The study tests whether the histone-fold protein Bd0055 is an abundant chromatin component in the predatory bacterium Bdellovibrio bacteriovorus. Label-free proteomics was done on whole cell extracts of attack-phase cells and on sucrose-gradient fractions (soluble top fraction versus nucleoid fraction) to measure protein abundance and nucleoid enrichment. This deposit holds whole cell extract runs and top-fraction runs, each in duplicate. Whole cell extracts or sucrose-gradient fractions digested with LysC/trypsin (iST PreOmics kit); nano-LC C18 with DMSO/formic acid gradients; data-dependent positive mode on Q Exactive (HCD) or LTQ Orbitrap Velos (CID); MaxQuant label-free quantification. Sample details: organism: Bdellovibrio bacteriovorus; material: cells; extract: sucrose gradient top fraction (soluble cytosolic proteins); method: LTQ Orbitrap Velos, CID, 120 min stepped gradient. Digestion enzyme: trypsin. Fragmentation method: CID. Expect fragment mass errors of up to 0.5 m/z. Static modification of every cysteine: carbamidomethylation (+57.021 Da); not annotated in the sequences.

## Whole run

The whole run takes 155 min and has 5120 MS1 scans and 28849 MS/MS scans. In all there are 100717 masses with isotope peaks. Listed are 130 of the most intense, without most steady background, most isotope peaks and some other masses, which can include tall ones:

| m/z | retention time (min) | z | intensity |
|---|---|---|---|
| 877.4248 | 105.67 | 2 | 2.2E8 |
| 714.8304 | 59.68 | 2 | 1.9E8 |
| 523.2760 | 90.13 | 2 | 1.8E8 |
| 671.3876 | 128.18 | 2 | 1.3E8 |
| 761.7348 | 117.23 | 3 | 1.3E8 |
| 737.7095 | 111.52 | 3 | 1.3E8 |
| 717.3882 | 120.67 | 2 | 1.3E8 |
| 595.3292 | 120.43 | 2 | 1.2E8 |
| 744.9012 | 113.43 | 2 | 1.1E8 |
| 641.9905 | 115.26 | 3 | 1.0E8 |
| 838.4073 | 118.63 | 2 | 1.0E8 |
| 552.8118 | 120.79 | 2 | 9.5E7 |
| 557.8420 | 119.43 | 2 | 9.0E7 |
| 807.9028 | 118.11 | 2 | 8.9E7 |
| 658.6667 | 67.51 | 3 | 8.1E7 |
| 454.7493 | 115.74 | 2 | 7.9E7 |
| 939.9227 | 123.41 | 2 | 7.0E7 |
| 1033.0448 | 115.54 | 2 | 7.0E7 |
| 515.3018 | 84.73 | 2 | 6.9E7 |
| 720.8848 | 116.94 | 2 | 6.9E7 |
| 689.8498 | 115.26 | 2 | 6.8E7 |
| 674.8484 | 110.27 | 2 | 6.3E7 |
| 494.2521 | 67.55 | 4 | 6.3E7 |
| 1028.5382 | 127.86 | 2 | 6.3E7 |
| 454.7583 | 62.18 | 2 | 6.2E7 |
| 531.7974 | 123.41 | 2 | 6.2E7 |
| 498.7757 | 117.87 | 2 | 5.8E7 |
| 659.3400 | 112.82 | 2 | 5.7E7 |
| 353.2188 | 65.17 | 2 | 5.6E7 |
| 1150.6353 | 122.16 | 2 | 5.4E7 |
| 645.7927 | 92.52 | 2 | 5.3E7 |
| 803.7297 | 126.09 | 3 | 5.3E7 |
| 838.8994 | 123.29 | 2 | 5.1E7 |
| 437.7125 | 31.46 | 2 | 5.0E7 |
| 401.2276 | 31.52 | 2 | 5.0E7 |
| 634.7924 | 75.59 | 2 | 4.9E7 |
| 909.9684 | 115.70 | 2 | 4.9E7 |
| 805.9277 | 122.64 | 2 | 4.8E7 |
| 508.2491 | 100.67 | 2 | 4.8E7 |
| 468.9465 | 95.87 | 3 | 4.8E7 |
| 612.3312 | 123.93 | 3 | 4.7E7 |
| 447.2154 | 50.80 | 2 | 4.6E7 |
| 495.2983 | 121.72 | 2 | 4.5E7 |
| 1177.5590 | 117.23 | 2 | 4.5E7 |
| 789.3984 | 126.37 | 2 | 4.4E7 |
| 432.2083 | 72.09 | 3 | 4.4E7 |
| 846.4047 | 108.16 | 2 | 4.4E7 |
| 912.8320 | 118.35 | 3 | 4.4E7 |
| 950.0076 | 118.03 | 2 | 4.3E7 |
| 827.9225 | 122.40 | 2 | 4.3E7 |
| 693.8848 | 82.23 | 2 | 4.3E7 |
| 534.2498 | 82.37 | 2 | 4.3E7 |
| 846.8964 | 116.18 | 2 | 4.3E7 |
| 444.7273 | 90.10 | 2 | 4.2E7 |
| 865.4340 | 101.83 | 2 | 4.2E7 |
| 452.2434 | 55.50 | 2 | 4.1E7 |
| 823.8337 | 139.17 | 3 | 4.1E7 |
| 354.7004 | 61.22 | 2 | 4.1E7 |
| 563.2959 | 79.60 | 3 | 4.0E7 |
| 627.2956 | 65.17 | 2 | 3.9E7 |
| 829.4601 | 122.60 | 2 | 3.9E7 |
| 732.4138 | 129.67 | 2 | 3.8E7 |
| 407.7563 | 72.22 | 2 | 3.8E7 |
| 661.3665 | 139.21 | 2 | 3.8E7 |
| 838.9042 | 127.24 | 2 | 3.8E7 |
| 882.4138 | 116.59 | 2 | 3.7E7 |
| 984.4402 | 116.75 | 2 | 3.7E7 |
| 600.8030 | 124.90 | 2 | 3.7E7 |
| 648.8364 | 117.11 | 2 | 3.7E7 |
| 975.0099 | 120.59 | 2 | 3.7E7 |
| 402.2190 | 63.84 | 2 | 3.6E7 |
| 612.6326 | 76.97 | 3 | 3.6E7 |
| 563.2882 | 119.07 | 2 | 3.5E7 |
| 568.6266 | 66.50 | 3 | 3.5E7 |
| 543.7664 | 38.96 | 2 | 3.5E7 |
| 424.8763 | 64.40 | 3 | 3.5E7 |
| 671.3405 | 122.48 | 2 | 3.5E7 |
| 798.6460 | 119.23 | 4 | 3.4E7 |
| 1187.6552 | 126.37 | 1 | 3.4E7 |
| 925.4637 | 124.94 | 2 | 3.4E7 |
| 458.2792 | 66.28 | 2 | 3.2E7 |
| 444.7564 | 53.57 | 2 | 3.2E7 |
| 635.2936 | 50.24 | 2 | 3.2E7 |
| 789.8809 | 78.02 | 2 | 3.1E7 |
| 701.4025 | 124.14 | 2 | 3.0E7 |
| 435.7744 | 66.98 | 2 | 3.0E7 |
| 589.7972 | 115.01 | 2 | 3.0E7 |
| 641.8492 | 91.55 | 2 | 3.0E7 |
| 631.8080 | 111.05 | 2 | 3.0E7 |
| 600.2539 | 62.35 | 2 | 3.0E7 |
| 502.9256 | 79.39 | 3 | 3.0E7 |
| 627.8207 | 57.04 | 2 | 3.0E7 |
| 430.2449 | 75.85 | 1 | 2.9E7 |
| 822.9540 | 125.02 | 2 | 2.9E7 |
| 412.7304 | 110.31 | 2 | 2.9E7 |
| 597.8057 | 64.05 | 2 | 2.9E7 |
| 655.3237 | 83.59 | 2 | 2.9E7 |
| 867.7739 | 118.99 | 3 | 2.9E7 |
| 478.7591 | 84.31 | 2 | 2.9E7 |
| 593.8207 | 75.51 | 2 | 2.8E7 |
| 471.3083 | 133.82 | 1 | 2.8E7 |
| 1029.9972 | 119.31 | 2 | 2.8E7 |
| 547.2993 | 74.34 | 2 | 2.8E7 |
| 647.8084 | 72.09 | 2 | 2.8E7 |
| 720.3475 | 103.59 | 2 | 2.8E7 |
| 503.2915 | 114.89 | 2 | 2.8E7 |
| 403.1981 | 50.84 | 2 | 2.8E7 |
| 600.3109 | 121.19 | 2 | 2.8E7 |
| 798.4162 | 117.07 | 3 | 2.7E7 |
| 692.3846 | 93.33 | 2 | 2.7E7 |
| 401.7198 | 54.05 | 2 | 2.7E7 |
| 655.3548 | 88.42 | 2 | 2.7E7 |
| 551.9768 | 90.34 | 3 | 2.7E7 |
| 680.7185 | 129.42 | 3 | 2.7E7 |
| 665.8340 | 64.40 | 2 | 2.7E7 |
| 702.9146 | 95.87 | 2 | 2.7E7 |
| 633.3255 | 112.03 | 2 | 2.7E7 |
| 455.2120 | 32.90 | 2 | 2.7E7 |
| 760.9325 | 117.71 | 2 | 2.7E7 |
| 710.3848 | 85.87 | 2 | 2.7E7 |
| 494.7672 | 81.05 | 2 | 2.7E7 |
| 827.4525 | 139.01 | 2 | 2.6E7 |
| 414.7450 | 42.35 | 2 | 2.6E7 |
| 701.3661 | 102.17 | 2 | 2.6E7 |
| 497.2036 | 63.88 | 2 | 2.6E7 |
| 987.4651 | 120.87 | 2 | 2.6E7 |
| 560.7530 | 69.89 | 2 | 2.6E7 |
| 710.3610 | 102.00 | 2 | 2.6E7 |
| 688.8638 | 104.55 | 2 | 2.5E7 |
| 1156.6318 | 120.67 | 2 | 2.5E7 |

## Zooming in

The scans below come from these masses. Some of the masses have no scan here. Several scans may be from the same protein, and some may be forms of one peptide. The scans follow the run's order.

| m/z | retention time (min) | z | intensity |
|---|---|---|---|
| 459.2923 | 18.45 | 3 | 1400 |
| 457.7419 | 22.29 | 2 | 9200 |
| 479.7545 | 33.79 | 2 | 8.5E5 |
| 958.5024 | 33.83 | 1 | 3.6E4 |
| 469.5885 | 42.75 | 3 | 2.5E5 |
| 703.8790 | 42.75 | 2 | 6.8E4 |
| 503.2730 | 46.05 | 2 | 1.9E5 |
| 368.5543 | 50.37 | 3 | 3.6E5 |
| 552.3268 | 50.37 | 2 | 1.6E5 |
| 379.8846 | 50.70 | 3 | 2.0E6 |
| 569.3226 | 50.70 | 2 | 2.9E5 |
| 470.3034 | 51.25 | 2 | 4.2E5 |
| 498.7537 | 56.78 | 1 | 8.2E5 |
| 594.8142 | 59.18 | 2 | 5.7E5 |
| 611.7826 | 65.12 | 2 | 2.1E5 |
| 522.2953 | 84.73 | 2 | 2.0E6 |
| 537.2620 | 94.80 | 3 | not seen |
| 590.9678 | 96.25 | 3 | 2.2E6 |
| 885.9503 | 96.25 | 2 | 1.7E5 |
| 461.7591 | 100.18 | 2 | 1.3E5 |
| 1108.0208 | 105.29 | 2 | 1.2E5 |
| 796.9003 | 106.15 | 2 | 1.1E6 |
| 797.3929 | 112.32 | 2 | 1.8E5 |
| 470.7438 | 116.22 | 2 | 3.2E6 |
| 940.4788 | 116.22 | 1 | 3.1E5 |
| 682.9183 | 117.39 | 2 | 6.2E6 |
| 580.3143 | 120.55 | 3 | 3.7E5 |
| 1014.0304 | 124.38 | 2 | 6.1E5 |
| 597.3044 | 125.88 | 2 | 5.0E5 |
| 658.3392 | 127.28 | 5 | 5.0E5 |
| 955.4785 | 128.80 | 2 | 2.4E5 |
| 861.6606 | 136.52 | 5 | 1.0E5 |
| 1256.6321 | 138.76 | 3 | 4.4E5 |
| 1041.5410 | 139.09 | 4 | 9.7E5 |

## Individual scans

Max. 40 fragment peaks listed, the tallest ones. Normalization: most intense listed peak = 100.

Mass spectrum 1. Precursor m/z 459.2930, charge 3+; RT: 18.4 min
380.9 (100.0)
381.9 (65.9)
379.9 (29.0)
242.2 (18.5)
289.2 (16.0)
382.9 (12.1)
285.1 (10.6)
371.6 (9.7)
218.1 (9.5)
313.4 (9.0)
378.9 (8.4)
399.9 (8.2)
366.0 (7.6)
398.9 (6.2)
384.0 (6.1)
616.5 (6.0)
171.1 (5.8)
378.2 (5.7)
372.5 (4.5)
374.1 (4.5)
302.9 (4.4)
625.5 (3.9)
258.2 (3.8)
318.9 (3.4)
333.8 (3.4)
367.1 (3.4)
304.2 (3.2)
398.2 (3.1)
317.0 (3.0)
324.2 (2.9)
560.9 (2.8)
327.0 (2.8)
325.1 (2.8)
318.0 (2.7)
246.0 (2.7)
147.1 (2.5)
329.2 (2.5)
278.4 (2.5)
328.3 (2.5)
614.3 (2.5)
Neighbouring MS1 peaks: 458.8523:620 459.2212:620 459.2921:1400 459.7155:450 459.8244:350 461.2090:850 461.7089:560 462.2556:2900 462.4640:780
Putative IDs: unknown

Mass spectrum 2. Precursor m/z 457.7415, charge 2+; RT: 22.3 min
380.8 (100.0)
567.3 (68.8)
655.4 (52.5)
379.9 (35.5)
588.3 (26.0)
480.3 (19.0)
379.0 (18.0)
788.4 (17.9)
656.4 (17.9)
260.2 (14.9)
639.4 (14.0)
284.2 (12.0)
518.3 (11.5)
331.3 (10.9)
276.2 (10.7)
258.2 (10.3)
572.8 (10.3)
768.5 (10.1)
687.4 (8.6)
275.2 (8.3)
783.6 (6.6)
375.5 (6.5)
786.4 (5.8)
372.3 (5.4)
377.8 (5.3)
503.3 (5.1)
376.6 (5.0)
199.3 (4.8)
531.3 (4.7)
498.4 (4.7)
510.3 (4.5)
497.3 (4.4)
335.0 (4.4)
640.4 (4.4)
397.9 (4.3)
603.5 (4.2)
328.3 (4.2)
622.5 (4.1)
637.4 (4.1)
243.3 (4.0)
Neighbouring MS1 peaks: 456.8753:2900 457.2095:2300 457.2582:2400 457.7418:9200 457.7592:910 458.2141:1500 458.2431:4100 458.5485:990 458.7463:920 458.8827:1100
Putative IDs:
  MKHLEEK: highly likely
Protein: GDP-mannose pyrophosphatase (nudF, Q6MIH8)
Explained peaks: b2-NH3 243.3 | y2-H2O 258.2 | b2 260.2 | y2 276.2 | y5²⁺ 328.3 | b4 510.3 | y4 518.3 | b5-NH3 622.5 | y5-H2O 637.4 | b5 639.4 | b5 13C 640.4 | y5 655.4 | y5 13C 656.4 | b6 768.5 | y6 783.6

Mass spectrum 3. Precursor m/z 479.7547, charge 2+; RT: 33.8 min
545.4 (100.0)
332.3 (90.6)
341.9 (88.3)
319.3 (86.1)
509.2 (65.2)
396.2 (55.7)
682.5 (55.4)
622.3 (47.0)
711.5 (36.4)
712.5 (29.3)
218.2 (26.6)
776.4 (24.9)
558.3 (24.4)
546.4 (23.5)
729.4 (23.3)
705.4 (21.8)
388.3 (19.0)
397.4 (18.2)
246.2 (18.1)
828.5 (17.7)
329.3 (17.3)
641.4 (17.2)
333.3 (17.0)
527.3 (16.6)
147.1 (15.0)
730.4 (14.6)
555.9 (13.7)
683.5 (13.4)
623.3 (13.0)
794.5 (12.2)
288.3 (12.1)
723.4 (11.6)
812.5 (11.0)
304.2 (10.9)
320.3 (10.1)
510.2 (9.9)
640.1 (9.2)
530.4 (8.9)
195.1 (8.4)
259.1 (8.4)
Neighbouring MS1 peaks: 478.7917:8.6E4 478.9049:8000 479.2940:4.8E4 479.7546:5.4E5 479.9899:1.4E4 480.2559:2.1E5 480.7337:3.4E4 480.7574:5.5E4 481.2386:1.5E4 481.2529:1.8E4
Putative IDs:
  EM(+15.99)HLLTAK: almost certain
Protein: Ribosome-binding ATPase YchF (ychF, Q6MJR2)
Explained peaks: y1 147.1 | y2 218.2 | b2-H2O 259.1 | y3 319.3 | y6²⁺ 341.9 | b3-H2O 396.2 | b3-H2O 13C 397.4 | b4-H2O 509.2 | b4-H2O 13C 510.2 | b4 527.3 | y5 545.4 | y5 13C 546.4 | b5-H2O 622.3 | b5-H2O 13C 623.3 | y6 682.5 | y6 13C 683.5 | b6-H2O 723.4 | b7-H2O 794.5 | b7 812.5

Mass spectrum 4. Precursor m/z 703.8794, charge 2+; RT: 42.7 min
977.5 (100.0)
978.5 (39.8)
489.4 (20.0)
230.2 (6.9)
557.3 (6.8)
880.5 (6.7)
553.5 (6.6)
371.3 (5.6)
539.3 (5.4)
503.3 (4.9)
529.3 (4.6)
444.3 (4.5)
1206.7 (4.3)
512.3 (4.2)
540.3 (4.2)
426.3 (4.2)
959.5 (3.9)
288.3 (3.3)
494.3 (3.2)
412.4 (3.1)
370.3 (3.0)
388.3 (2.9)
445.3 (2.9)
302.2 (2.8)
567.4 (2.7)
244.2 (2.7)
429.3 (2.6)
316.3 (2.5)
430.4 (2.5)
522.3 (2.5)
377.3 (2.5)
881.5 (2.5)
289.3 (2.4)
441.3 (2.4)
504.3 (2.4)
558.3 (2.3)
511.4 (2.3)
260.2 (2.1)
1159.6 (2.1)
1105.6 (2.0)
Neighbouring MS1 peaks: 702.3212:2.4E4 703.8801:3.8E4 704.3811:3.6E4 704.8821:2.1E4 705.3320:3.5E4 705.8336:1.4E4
Putative IDs:
  TVTKPPSEGYVTK: almost certain
Protein: Peptidase, M16 family (Bd1078, Q6MNZ4)
Explained peaks: y2-H2O 230.2 | b3 302.2 | b4-H2O 412.4 | y9²⁺ 489.4 | y10²⁺ 553.5 | y5 567.4 | y9-H2O 959.5 | y9 977.5 | y9 13C 978.5 | y10 1105.6 | b11 1159.6 | y11 1206.7

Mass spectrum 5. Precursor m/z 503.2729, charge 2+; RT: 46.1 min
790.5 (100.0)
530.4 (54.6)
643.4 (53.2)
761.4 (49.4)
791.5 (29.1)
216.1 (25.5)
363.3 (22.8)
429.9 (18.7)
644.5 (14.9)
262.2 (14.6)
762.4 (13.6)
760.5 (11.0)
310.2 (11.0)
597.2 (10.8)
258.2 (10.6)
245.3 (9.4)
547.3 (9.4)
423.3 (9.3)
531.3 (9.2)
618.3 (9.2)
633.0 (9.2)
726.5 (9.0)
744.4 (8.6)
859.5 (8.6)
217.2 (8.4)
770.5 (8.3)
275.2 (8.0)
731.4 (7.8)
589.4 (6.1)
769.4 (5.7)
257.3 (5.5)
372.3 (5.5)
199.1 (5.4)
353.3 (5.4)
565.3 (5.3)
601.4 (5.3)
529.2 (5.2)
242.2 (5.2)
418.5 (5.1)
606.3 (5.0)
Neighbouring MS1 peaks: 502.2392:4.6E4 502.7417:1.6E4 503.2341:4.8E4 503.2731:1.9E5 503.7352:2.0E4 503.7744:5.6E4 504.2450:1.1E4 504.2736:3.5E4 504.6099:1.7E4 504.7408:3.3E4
Putative IDs:
  SQM(+15.99)LAALQK: almost certain
Protein: Peptidase, M16 family (Bd1078, Q6MNZ4)
Explained peaks: b2-NH3 199.1 | b2 216.1 | y2-H2O 257.3 | y2-NH3 258.2 | y2 275.2 | b5-H2O 529.2 | y5 530.4 | y5 13C 531.3 | b5 547.3 | b6-NH3 601.4 | b6 618.3 | y6 643.4 | y6 13C 644.5 | b7 731.4 | y7 790.5 | y7 13C 791.5 | b8 859.5

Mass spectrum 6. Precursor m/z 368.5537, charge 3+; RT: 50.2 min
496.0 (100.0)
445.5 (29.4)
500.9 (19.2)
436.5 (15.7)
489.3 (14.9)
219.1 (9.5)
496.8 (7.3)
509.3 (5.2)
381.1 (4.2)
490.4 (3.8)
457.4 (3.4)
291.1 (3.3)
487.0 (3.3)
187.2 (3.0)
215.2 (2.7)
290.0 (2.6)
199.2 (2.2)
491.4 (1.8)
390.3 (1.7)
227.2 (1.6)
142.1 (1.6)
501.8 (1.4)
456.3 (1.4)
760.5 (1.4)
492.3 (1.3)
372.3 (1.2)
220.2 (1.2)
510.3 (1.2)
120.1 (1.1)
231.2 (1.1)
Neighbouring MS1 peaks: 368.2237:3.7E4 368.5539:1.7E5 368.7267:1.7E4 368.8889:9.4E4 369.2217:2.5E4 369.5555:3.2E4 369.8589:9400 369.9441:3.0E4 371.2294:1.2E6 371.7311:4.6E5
Putative IDs:
  ITEFIKPQK: almost certain
Protein: Ribosome-binding ATPase YchF (ychF, Q6MJR2)
Explained peaks: a2 187.2 | b2 215.2 | y6²⁺ 381.1 | y7-H2O²⁺ 436.5 | y7²⁺ 445.5 | y8-H2O²⁺ 487.0 | y8²⁺ 496.0 | y6 760.5

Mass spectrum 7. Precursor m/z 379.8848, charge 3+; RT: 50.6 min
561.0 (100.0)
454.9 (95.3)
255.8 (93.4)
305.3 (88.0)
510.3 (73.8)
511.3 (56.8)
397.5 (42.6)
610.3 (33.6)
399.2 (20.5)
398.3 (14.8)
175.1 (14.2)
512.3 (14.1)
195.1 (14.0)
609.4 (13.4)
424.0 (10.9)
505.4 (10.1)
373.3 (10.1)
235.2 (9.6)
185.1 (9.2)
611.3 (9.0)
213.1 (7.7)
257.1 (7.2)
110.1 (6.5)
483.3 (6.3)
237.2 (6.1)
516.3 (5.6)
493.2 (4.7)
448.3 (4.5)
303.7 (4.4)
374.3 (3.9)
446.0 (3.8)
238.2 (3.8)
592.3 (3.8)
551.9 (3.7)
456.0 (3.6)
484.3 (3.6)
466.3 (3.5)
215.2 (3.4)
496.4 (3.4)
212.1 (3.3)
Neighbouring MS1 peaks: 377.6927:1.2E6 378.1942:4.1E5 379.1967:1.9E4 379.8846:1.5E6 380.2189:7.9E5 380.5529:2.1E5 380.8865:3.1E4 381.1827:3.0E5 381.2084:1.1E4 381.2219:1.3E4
Putative IDs:
  QTDAIVHVVR: almost certain
Protein: Ribosome-binding ATPase YchF (ychF, Q6MJR2)
Explained peaks: immonium H 110.1 | y1 175.1 | b2-H2O 212.1 | b2-NH3 213.1 | y4²⁺ 255.8 | y5²⁺ 305.3 | y3 373.3 | y7²⁺ 397.5 | b4-NH3 399.2 | b8-H2O²⁺ 424.0 | y8²⁺ 454.9 | y9²⁺ 505.4 | y4 510.3 | y5 609.4

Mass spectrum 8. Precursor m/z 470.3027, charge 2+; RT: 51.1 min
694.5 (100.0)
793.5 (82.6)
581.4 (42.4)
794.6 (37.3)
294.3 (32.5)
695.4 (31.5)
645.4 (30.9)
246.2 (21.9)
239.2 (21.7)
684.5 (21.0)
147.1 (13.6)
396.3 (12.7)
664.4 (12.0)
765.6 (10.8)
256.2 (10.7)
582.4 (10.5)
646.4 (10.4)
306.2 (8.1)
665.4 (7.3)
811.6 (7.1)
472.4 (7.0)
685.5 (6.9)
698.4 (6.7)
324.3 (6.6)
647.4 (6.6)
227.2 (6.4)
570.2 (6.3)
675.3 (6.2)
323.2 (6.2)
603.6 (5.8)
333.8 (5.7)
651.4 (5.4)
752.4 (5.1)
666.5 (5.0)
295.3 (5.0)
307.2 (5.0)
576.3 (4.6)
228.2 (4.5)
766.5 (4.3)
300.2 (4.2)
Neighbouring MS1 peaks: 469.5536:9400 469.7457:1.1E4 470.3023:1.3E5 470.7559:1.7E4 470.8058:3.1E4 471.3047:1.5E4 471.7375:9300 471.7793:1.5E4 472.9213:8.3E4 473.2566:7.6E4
Putative IDs:
  VRPDILVK: almost certain
Protein: D-glycero-beta-D-manno-heptose 1-phosphate adenylyltransferase (rfaE, Q6MI94)
Explained peaks: y1 147.1 | b2-NH3 239.2 | y2 246.2 | b2 256.2 | y5²⁺ 294.3 | y4 472.4 | b5 581.4 | b5 13C 582.4 | y6 684.5 | y6 13C 685.5 | b6 694.5 | b6 13C 695.4 | a7 765.6 | b7 793.5 | b7 13C 794.6

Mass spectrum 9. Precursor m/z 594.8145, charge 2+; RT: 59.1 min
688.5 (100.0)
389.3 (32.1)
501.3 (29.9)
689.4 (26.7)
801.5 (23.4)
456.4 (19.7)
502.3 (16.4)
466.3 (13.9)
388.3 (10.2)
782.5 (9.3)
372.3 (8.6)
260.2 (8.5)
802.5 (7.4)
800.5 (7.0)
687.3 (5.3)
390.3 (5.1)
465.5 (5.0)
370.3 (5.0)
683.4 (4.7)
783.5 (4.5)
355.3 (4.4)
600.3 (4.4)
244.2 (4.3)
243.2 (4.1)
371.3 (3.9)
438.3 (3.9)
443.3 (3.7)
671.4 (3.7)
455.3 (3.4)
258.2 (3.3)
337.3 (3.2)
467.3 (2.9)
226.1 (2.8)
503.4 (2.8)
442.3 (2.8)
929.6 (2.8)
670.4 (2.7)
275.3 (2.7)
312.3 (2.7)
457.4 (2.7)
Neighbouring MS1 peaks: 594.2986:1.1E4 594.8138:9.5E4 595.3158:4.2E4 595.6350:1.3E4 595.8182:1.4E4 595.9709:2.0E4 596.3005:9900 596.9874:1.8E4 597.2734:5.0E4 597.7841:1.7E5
Putative IDs:
  SGDQIVSINQK: almost certain
Protein: Hypothetical zinc metalloprotease (Bd3787, Q6MGY2)
Explained peaks: y2-NH3 258.2 | b3 260.2 | y2 275.3 | b4-H2O 370.3 | y3-NH3 372.3 | b4 388.3 | y3 389.3 | y3 13C 390.3 | y8-H2O²⁺ 456.4 | y8²⁺ 465.5 | b5 501.3 | b6 600.3 | y6-NH3 671.4 | b7 687.3 | y6 688.5 | y6 13C 689.4 | b8-H2O 782.5 | b8 800.5 | y7 801.5 | y7 13C 802.5 | y8 929.6

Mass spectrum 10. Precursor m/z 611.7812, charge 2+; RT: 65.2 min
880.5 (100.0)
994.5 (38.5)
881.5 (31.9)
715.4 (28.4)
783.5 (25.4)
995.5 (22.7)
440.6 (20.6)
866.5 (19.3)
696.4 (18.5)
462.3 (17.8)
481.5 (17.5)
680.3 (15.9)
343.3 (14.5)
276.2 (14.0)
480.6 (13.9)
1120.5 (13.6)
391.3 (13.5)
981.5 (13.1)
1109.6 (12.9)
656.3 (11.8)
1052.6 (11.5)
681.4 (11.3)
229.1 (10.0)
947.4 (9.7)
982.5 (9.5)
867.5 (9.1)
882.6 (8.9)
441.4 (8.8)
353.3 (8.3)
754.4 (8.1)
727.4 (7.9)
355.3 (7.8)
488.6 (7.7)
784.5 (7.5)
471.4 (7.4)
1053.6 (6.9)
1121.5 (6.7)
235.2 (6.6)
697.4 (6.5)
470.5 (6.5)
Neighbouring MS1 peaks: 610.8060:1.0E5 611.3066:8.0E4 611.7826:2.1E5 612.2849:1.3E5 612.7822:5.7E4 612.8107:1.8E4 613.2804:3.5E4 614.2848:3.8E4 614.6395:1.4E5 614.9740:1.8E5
Putative IDs:
  IDNPSSFADEK: almost certain
Protein: Peptidase, M16 family (Bd1078, Q6MNZ4)
Explained peaks: b2 229.1 | y2 276.2 | b3 343.3 | y3 391.3 | y4 462.3 | y6 696.4 | y6 13C 697.4 | y7 783.5 | y7 13C 784.5 | y8 880.5 | y8 13C 881.5 | b9 947.4 | y9 994.5 | y9 13C 995.5 | y10 1109.6

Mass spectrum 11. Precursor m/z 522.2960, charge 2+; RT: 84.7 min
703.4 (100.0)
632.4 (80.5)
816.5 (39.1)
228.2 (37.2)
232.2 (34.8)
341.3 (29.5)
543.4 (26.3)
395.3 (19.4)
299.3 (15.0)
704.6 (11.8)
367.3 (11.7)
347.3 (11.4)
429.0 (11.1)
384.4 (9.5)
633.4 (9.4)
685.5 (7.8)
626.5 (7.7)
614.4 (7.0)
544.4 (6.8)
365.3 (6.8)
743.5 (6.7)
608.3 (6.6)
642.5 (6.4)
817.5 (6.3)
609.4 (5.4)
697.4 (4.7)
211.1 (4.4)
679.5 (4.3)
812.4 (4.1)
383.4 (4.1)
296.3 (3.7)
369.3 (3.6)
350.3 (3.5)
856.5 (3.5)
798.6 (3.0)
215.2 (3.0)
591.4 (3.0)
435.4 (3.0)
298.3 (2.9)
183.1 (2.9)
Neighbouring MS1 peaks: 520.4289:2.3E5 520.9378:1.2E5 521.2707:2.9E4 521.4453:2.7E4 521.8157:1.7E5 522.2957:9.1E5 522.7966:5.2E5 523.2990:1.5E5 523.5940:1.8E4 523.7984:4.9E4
Putative IDs:
  LNIALTADGR: almost certain
Protein: TonB system transport protein ExbD2 (tolR, Q6MQI8)
Explained peaks: b2-NH3 211.1 | y2-NH3 215.2 | b2 228.2 | y2 232.2 | b3 341.3 | y3 347.3 | a4 384.4 | b4-NH3 395.3 | b6-H2O 608.3 | y6-H2O 614.4 | b6 626.5 | y6 632.4 | y6 13C 633.4 | b7-H2O 679.5 | y7-H2O 685.5 | b7 697.4 | y7 703.4 | y7 13C 704.6 | y8-H2O 798.6 | b8 812.4 | y8 816.5 | y8 13C 817.5

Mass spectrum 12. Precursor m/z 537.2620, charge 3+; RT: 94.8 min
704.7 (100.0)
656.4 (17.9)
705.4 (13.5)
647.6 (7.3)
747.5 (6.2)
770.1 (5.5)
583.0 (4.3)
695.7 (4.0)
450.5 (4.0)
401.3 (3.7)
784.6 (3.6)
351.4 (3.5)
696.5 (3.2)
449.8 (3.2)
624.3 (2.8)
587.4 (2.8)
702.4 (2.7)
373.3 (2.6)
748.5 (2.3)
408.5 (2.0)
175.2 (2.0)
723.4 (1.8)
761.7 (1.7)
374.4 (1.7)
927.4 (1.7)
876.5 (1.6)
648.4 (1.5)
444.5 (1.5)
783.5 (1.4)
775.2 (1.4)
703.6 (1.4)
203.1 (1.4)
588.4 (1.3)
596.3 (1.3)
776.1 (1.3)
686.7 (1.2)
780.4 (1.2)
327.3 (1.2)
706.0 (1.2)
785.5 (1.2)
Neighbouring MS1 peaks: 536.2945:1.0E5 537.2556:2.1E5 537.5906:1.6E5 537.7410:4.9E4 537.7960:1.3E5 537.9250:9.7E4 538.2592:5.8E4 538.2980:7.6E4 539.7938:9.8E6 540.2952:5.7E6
Putative IDs: no peptide assigned

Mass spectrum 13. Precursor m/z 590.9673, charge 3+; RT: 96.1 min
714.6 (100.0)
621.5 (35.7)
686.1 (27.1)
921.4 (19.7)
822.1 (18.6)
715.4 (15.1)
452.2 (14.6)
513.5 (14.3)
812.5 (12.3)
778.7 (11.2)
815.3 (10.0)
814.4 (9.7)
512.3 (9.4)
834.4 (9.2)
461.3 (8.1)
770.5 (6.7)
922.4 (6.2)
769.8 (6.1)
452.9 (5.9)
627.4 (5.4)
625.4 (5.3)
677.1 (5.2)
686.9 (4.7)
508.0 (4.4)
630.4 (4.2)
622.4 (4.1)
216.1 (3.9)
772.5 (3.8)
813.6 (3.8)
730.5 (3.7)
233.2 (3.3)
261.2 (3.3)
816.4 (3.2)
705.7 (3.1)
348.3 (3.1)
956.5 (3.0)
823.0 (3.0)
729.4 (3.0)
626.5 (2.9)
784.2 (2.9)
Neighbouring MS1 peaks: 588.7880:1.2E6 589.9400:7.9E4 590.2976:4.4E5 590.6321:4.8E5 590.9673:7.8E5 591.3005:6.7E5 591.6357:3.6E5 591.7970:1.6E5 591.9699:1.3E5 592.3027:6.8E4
Putative IDs:
  GASQGEGLGNQFLSHIR: almost certain
Protein: Ribosome-binding ATPase YchF (ychF, Q6MJR2)
Explained peaks: b3 216.1 | y8²⁺ 508.0 | y4 512.3 | y11²⁺ 621.5 | y5 625.4 | b13²⁺ 630.4 | y12²⁺ 686.1 | y13²⁺ 714.6 | y6 772.5 | y14²⁺ 778.7 | y15²⁺ 822.1

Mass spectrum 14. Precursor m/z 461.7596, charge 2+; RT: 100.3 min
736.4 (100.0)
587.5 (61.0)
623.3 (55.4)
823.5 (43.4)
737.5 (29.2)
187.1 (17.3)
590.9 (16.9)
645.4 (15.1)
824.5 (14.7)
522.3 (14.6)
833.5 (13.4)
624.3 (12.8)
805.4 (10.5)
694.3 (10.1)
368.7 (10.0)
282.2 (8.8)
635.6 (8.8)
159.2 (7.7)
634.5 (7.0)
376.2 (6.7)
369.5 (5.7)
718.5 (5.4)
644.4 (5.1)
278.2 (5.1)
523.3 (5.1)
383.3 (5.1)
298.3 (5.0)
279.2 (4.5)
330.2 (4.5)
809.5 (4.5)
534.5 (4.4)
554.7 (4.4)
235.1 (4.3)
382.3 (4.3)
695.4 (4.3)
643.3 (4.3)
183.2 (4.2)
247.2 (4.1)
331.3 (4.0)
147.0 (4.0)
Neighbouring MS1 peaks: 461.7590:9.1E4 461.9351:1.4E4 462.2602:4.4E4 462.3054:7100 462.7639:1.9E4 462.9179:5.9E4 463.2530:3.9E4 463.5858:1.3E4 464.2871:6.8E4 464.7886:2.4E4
Putative IDs:
  VSLTLMMK: almost certain
Protein: Peptidase, M16 family (Bd1078, Q6MNZ4)
Explained peaks: y1 147.0 | a2 159.2 | b2 187.1 | y2 278.2 | b3-H2O 282.2 | y6²⁺ 368.7 | b4-H2O 383.3 | y4 522.3 | y4 13C 523.3 | y5 623.3 | y5 13C 624.3 | b6 645.4 | y6-H2O 718.5 | y6 736.4 | y6 13C 737.5 | y7-H2O 805.4 | y7 823.5 | y7 13C 824.5

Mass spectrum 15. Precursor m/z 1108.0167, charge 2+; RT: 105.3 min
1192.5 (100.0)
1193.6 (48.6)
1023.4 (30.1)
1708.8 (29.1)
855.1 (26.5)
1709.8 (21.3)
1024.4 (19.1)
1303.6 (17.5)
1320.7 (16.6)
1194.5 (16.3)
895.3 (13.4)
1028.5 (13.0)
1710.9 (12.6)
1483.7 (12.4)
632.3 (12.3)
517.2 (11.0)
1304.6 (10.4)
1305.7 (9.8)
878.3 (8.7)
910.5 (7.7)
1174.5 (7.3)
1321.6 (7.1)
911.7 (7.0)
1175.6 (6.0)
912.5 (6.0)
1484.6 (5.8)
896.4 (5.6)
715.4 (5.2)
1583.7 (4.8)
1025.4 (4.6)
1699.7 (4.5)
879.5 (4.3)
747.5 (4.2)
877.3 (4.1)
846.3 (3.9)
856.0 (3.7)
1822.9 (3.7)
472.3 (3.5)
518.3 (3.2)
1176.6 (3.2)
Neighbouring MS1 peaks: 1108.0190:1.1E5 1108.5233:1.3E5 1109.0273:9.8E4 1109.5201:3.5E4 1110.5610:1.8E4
Putative IDs:
  GYTANPQYQPANYDN(+0.98)GLSLK: highly likely
Protein: Heat-shock protein HSP33 homologue (Bd1255, Q6MNJ8)
Explained peaks: y5 517.2 | y5 13C 518.3 | y6 632.3 | b7-NH3 715.4 | y7 747.5 | y15²⁺ 855.1 | b8-H2O 877.3 | b8-NH3 878.3 | b8-NH3 13C 879.5 | b8 895.3 | b8 13C 896.4 | y8 910.5 | b9 1023.4 | y9 1024.4 | y9 13C 1025.4 | y11 1192.5 | y11 13C 1193.6 | y12-NH3 1303.6 | y12-NH3 13C 1304.6 | y12 1320.7 | y12 13C 1321.6 | y13 1483.7 | y13 13C 1484.6 | b14 1583.7 | y15 1708.8 | y15 13C 1709.8 | y16 1822.9

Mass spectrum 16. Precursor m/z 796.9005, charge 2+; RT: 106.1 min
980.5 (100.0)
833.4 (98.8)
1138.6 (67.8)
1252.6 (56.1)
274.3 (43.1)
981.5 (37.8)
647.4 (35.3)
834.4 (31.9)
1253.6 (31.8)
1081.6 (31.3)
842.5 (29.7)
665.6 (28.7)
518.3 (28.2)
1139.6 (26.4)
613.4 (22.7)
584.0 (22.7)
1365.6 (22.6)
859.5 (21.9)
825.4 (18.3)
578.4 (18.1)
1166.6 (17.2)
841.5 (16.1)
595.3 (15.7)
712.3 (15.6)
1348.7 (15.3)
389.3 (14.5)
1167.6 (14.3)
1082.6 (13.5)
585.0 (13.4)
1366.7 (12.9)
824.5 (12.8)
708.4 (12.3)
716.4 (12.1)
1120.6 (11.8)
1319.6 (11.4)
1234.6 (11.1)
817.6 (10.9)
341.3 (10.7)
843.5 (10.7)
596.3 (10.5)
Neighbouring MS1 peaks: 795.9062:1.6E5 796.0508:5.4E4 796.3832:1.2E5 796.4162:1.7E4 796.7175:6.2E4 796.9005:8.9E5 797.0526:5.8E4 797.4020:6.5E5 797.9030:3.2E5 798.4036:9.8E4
Putative IDs:
  INLNGTFVSEEDVR: almost certain
Protein: TonB system transport protein ExbD2 (tolR, Q6MQI8)
Explained peaks: y2 274.3 | b3 341.3 | y3 389.3 | y4 518.3 | b6-H2O 595.3 | b6 613.4 | y5 647.4 | y6-H2O 716.4 | y7 833.4 | y7 13C 834.4 | b8-H2O 841.5 | b8-NH3 842.5 | b8-NH3 13C 843.5 | b8 859.5 | y8 980.5 | y8 13C 981.5 | y9 1081.6 | y9 13C 1082.6 | y10-H2O 1120.6 | y10 1138.6 | y10 13C 1139.6 | y11-H2O 1234.6 | y11 1252.6 | y11 13C 1253.6 | b12 1319.6 | y12-NH3 1348.7 | y12 1365.6 | y12 13C 1366.7

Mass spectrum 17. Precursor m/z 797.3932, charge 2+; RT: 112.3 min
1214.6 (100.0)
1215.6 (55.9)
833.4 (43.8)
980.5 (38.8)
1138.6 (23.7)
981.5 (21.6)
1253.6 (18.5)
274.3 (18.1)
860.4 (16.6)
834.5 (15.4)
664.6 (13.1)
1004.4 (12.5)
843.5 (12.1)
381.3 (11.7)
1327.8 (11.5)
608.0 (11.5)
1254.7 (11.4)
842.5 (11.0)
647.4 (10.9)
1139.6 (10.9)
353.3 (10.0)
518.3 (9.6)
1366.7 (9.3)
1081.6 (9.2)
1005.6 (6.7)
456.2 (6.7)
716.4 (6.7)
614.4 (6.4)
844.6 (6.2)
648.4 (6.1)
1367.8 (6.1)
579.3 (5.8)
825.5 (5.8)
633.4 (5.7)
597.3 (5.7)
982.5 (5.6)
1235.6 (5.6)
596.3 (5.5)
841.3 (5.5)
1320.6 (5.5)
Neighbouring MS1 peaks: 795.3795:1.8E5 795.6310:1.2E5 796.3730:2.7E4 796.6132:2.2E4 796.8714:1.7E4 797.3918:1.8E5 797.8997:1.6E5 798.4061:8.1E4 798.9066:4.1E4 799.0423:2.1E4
Relative to scan 16, the neutral mass is about 0.99 Da heavier. Shared peaks include scan 16's y2, y4, y5, y7, y8, y9 and y10.
Putative IDs:
  INLN(+0.98)GTFVSEEDVR: almost certain
Protein: TonB system transport protein ExbD2 (tolR, Q6MQI8)
Explained peaks: y2 274.3 | b4 456.2 | y4 518.3 | b6-H2O 596.3 | b6-NH3 597.3 | b6 614.4 | y5 647.4 | y5 13C 648.4 | y6-H2O 716.4 | y7 833.4 | y7 13C 834.5 | b8-H2O 842.5 | b8-NH3 843.5 | b8-NH3 13C 844.6 | b8 860.4 | y8 980.5 | y8 13C 981.5 | y9 1081.6 | y10 1138.6 | y10 13C 1139.6 | y11-H2O 1235.6 | y11 1253.6 | y11 13C 1254.7 | b12 1320.6 | y12 1366.7 | y12 13C 1367.8

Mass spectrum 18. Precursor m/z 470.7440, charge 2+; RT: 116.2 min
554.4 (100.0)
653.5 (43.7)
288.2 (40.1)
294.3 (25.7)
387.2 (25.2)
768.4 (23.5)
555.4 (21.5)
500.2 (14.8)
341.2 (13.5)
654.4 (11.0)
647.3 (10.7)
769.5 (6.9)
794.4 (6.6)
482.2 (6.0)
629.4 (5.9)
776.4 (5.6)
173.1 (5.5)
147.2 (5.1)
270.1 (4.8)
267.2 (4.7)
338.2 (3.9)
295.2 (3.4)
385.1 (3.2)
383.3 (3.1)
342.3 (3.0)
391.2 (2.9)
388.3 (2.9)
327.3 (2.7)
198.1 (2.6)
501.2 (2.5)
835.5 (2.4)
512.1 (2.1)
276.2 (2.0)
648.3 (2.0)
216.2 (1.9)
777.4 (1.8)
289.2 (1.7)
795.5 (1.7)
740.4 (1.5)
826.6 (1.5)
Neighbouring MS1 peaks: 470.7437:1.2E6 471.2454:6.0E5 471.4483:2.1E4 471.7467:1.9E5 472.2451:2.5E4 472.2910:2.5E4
Putative IDs:
  DGDVLFFK: almost certain
Protein: Ribosome-binding ATPase YchF (ychF, Q6MJR2)
Explained peaks: y1 147.2 | b2 173.1 | b3-H2O 270.1 | y2-H2O 276.2 | b3 288.2 | y2 294.3 | y5²⁺ 327.3 | b4 387.2 | b4 13C 388.3 | b5-H2O 482.2 | b5 500.2 | b5 13C 501.2 | y4 554.4 | y4 13C 555.4 | b6-H2O 629.4 | b6 647.3 | b6 13C 648.3 | y5 653.5 | y5 13C 654.4 | y6 768.4 | y6 13C 769.5 | b7-H2O 776.4 | b7-H2O 13C 777.4 | b7 794.4 | b7 13C 795.5

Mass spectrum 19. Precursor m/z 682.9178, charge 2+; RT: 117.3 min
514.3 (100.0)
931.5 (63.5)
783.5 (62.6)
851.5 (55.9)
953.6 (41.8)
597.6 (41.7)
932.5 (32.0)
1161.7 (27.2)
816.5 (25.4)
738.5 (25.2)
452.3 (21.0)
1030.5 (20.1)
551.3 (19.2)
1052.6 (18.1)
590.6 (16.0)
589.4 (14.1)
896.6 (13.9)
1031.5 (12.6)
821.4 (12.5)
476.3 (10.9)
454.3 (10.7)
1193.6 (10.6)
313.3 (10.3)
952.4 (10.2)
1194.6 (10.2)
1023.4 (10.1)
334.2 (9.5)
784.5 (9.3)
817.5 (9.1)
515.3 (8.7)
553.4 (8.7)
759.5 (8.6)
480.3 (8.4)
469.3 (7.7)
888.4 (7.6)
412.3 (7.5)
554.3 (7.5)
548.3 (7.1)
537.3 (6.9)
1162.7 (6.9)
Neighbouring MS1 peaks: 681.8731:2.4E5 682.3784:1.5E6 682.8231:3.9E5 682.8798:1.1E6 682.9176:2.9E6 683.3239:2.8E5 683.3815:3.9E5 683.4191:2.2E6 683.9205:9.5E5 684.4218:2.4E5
Putative IDs:
  ALQVGIVGLPNVGK: almost certain
Protein: Ribosome-binding ATPase YchF (ychF, Q6MJR2)
Explained peaks: b3 313.3 | b4 412.3 | b5-NH3 452.3 | b5 469.3 | y5 514.3 | y5 13C 515.3 | b8 738.5 | y8 783.5 | y8 13C 784.5 | b9 851.5 | y9 896.6 | y10 953.6 | y11 1052.6 | b12 1161.7

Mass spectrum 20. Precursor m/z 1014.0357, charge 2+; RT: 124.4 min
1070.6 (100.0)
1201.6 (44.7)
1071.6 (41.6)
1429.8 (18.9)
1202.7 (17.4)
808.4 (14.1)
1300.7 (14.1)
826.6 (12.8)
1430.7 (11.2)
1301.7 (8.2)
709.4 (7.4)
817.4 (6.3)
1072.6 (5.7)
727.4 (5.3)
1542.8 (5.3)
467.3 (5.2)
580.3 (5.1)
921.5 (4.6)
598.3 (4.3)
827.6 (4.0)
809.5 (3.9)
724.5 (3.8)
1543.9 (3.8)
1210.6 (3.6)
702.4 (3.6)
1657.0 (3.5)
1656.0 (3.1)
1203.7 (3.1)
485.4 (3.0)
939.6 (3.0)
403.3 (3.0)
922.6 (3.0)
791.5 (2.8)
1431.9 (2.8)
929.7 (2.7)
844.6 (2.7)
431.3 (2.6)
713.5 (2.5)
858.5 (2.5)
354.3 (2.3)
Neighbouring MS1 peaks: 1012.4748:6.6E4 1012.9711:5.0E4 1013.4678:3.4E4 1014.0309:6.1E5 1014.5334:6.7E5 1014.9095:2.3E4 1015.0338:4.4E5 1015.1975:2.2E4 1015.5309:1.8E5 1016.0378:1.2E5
Putative IDs:
  SAGGVLIEVMPGVDEAVVER: highly likely
Protein: Heat-shock protein HSP33 homologue (Bd1255, Q6MNJ8)
Explained peaks: b5-H2O 354.3 | y3 403.3 | b6-H2O 467.3 | b7-H2O 580.3 | b7 598.3 | y6 702.4 | b8-H2O 709.4 | b8 727.4 | b9-H2O 808.4 | y7 817.4 | b9 826.6 | b9 13C 827.6 | b10-H2O 939.6 | y10 1070.6 | y10 13C 1071.6 | y11 1201.6 | y11 13C 1202.7 | b13 1210.6 | y12 1300.7 | y12 13C 1301.7 | y13 1429.8 | y13 13C 1430.7 | y14 1542.8 | y14 13C 1543.9 | y15 1656.0 | y15 13C 1657.0

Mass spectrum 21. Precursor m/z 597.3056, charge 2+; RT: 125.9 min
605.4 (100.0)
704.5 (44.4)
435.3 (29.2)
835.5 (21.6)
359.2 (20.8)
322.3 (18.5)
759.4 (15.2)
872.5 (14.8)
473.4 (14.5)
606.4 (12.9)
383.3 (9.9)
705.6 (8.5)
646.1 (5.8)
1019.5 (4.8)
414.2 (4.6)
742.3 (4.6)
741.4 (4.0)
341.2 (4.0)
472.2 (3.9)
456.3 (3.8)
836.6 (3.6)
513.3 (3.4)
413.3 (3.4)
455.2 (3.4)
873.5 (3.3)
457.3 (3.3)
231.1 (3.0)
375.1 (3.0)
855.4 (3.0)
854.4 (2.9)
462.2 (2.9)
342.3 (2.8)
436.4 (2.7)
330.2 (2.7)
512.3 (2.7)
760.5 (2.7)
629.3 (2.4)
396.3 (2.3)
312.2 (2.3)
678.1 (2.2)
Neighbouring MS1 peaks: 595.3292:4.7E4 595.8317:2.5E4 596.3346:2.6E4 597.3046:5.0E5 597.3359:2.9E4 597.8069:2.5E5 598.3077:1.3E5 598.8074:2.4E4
Putative IDs:
  DDQMVGLLFR: almost certain
Protein: Heat-shock protein HSP33 homologue (Bd1255, Q6MNJ8)
Explained peaks: b2 231.1 | y2 322.3 | b3-H2O 341.2 | b3 359.2 | y3 435.3 | y3 13C 436.4 | a4 462.2 | b4-H2O 472.2 | y5 605.4 | y5 13C 606.4 | b6-NH3 629.3 | b6 646.1 | y6 704.5 | y6 13C 705.6 | b7-H2O 741.4 | b7-NH3 742.3 | b7 759.4 | b7 13C 760.5 | y7 835.5 | y7 13C 836.6 | b8-H2O 854.4 | b8-NH3 855.4 | b8 872.5 | b8 13C 873.5 | b9 1019.5

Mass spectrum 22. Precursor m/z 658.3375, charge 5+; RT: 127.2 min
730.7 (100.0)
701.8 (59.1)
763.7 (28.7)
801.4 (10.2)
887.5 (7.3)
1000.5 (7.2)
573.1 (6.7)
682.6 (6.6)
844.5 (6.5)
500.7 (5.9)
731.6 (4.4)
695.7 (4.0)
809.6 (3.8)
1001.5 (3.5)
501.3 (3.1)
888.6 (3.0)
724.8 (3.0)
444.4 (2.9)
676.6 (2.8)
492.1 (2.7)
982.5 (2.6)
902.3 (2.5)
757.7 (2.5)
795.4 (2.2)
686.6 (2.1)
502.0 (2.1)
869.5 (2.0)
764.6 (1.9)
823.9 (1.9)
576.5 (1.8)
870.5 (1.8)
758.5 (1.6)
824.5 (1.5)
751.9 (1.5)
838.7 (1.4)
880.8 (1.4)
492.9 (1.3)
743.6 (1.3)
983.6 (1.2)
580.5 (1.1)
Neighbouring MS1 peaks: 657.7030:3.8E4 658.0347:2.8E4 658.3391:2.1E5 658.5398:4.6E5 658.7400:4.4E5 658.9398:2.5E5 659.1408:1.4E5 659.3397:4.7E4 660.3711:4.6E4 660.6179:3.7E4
Putative IDs:
  QPFQGTVELVSGEIGQDIAHYLHQSHQIR: highly likely
Protein: Heat-shock protein HSP33 homologue (Bd1255, Q6MNJ8)
Explained peaks: b4 501.3 | y18³⁺ 701.8 | y19³⁺ 730.7 | y20³⁺ 763.7 | y21³⁺ 801.4 | y13²⁺ 809.6 | y15²⁺ 902.3 | b9-H2O 982.5 | b9-H2O 13C 983.6

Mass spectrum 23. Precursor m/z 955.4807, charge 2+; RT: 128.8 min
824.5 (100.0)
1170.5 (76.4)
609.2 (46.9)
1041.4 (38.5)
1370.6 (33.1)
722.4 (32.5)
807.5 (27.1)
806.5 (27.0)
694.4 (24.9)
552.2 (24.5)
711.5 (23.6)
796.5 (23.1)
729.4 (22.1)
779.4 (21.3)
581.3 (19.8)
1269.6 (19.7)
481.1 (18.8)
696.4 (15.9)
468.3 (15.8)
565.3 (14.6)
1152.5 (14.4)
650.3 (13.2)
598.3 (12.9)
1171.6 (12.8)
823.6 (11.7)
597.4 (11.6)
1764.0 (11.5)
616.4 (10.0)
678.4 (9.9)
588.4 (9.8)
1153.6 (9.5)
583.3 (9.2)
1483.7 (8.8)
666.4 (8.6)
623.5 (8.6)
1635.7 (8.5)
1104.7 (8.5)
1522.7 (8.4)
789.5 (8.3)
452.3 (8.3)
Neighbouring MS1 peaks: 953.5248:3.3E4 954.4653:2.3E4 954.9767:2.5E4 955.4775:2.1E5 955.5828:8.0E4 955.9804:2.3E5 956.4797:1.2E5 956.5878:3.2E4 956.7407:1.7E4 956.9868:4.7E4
Putative IDs:
  ALELLTVEDFEDM(+15.99)IQK: almost certain
Protein: Heat-shock protein HSP33 homologue (Bd1255, Q6MNJ8)
Explained peaks: b6-H2O 623.5 | y5 650.3 | b7-H2O 722.4 | y6 779.4 | y8 1041.4 | y9-H2O 1152.5 | y9-H2O 13C 1153.6 | y9 1170.5 | y9 13C 1171.6 | y10 1269.6 | y11 1370.6 | y12 1483.7 | b13 1522.7 | b14 1635.7 | b15 1764.0

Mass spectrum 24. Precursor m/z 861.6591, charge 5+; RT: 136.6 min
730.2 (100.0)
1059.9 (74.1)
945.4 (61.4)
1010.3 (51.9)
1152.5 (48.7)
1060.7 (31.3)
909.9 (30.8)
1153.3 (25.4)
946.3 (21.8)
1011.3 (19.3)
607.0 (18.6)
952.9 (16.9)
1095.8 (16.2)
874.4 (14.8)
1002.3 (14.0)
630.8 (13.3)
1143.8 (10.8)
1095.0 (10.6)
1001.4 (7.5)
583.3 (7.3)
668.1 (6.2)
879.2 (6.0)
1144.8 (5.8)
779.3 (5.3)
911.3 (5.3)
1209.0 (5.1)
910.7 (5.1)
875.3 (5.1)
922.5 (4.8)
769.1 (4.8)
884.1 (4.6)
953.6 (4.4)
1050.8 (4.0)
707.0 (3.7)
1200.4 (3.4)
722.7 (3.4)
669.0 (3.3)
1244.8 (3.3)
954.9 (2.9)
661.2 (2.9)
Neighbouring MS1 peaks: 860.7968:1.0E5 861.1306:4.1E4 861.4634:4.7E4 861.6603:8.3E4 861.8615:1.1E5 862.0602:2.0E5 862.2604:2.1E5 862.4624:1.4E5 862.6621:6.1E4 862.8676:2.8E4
Putative IDs:
  GPTRPVQIEADRAEILAALNAVDFTVIFTEDTPENLIHK: highly likely
Protein: D-glycero-beta-D-manno-heptose 1-phosphate adenylyltransferase (rfaE, Q6MI94)
Explained peaks: b21³⁺ or y19³⁺ 730.2 | b16²⁺ 874.4 | b17²⁺ 909.9 | b18²⁺ 945.4 | y16²⁺ 952.9 | y17²⁺ 1010.3 | y18²⁺ 1059.9 | y19²⁺ 1095.0 | b22²⁺ 1143.8 | y20²⁺ or b32³⁺ 1152.5

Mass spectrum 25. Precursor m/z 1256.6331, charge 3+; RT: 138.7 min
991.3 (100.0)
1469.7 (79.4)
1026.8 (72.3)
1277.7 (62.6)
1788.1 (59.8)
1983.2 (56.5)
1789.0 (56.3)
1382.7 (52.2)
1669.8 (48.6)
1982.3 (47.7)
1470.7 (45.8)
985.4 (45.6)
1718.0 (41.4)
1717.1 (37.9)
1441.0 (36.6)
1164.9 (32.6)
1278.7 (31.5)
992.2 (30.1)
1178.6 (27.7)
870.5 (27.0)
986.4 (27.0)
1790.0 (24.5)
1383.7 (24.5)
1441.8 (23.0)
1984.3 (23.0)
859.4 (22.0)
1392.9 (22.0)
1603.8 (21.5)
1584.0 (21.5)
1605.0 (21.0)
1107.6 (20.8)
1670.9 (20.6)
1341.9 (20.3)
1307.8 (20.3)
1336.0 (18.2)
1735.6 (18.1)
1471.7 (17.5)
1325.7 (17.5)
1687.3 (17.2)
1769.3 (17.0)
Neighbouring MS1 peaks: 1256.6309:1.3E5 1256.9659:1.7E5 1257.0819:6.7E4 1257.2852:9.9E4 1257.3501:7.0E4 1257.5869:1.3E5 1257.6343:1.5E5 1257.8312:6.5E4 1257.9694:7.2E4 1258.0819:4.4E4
Putative IDs:
  SHSALDLAQLAAVYYIAPDVSISGGLGIDTQEDYSK: highly likely
Protein: Putative Organic solvent tolerance protein (Bd1765, Q6MM77)
Explained peaks: b16²⁺ 859.4 | y7 870.5 | y8 985.4 | y8 13C 986.4 | y19²⁺ 991.3 | y20²⁺ 1026.8 | b11 1107.6 | y22²⁺ 1164.9 | b12 1178.6 | b13 1277.7 | b13 13C 1278.7 | y12 1325.7 | b27²⁺ 1336.0 | y13 1382.7 | y13 13C 1383.7 | b29-H2O²⁺ or b14 1441.0 | y14 1469.7 | y14 13C 1470.7 | b15 1603.8 | b15 13C 1605.0 | y16 1669.8 | y16 13C 1670.9 | b16 1717.1 | b16 13C 1718.0 | b17 1788.1 | b17 13C 1789.0

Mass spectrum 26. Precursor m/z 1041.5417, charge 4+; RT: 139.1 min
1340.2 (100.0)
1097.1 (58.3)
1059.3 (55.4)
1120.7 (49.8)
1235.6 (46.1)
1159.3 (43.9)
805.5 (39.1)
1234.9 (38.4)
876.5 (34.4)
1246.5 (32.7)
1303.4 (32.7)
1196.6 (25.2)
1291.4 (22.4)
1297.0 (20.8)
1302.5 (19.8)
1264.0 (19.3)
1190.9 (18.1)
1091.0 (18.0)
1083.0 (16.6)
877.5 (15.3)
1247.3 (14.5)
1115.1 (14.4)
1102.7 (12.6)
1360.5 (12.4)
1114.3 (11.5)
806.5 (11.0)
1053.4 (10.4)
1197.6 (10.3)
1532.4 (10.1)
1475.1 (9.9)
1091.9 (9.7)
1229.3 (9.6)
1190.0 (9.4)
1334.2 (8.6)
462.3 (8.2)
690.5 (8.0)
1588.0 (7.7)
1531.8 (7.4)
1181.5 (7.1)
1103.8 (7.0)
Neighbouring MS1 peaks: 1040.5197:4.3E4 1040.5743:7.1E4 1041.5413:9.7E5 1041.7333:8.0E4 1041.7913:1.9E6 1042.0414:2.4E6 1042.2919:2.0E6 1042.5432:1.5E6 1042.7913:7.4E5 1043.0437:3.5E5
Putative IDs:
  CFDDPNIIHVAGSVEPIRDIEIINTELLLADLDSVEK: highly likely
Protein: Ribosome-binding ATPase YchF (ychF, Q6MJR2)
Explained peaks: y4 462.3 | y6 690.5 | y7 805.5 | y7 13C 806.5 | y8 876.5 | y8 13C 877.5 | b28³⁺ 1059.3 | y10 1102.7 | y10 13C 1103.8 | b30³⁺ 1120.7 | b21-NH3²⁺ 1181.5 | b21²⁺ 1190.0 | b32³⁺ 1196.6 | b33³⁺ 1234.9 | b22²⁺ 1246.5 | b34³⁺ 1264.0 | b35³⁺ 1297.0 | b23²⁺ 1302.5 | b26²⁺ 1475.1 | b28²⁺ 1588.0

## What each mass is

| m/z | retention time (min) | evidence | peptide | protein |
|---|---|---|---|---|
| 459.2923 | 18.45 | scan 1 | unknown | - |
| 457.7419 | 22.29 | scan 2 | MKHLEEK | nudF |
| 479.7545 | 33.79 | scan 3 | EM(+15.99)HLLTAK | ychF |
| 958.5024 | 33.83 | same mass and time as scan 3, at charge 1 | EM(+15.99)HLLTAK | ychF |
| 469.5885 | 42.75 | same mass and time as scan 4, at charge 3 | TVTKPPSEGYVTK | Peptidase, M16 family (Q6MNZ4) |
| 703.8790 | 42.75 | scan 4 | TVTKPPSEGYVTK | Peptidase, M16 family (Q6MNZ4) |
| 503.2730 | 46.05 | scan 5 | SQM(+15.99)LAALQK | Peptidase, M16 family (Q6MNZ4) |
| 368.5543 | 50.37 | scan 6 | ITEFIKPQK | ychF |
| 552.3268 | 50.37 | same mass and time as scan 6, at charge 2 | ITEFIKPQK | ychF |
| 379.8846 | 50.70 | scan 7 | QTDAIVHVVR | ychF |
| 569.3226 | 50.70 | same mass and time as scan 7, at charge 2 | QTDAIVHVVR | ychF |
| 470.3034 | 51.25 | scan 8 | VRPDILVK | rfaE |
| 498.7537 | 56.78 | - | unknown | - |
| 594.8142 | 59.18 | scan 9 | SGDQIVSINQK | Hypothetical zinc metalloprotease (Q6MGY2) |
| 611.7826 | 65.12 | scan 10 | IDNPSSFADEK | Peptidase, M16 family (Q6MNZ4) |
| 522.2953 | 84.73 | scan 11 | LNIALTADGR | tolR |
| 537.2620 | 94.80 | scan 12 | unknown | - |
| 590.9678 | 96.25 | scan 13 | GASQGEGLGNQFLSHIR | ychF |
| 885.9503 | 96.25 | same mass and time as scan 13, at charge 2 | GASQGEGLGNQFLSHIR | ychF |
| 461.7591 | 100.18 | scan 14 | VSLTLMMK | Peptidase, M16 family (Q6MNZ4) |
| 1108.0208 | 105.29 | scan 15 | GYTANPQYQPANYDN(+0.98)GLSLK | Heat-shock protein HSP33 homologue (Q6MNJ8) |
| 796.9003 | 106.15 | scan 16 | INLNGTFVSEEDVR | tolR |
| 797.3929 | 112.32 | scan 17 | INLN(+0.98)GTFVSEEDVR | tolR |
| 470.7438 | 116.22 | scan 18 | DGDVLFFK | ychF |
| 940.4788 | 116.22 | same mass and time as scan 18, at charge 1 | DGDVLFFK | ychF |
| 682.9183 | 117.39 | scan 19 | ALQVGIVGLPNVGK | ychF |
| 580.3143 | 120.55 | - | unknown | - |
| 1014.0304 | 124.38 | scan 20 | SAGGVLIEVMPGVDEAVVER | Heat-shock protein HSP33 homologue (Q6MNJ8) |
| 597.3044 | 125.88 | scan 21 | DDQMVGLLFR | Heat-shock protein HSP33 homologue (Q6MNJ8) |
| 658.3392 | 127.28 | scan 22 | QPFQGTVELVSGEIGQDIAHYLHQSHQIR | Heat-shock protein HSP33 homologue (Q6MNJ8) |
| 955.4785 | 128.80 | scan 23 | ALELLTVEDFEDM(+15.99)IQK | Heat-shock protein HSP33 homologue (Q6MNJ8) |
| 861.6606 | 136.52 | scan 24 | GPTRPVQIEADRAEILAALNAVDFTVIFTEDTPENLIHK | rfaE |
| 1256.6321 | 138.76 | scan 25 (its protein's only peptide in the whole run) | SHSALDLAQLAAVYYIAPDVSISGGLGIDTQEDYSK | Putative Organic solvent tolerance protein (Q6MM77) (rests on one peptide) |
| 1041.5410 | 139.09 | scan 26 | CFDDPNIIHVAGSVEPIRDIEIINTELLLADLDSVEK | ychF |

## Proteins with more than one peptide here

- Scans 3, 6, 7, 13, 18, 19 and 26: 7 peptides of Ribosome-binding ATPase YchF (ychF, Q6MJR2). These scans cover residues 2-15, 54-62, 79-142, 194-201 and 356-363 of its 366 residues.
- Scans 4, 5, 10 and 14: 4 peptides of Peptidase, M16 family (Bd1078, Q6MNZ4). These scans cover residues 27-39, 71-78, 168-176 and 178-188 of its 473 residues.
- Scans 8 and 24: 2 peptides of D-glycero-beta-D-manno-heptose 1-phosphate adenylyltransferase (rfaE, Q6MI94). These scans cover residues 67-113 of its 155 residues.
- Scans 11, 16 and 17: 2 peptides of TonB system transport protein ExbD2 (tolR, Q6MQI8). These scans cover residues 61-84 of its 134 residues.
- Scans 15, 20, 21, 22 and 23: 5 peptides of Heat-shock protein HSP33 homologue (Bd1255, Q6MNJ8). These scans cover residues 60-69, 89-108, 127-155, 172-191 and 249-264 of its 299 residues.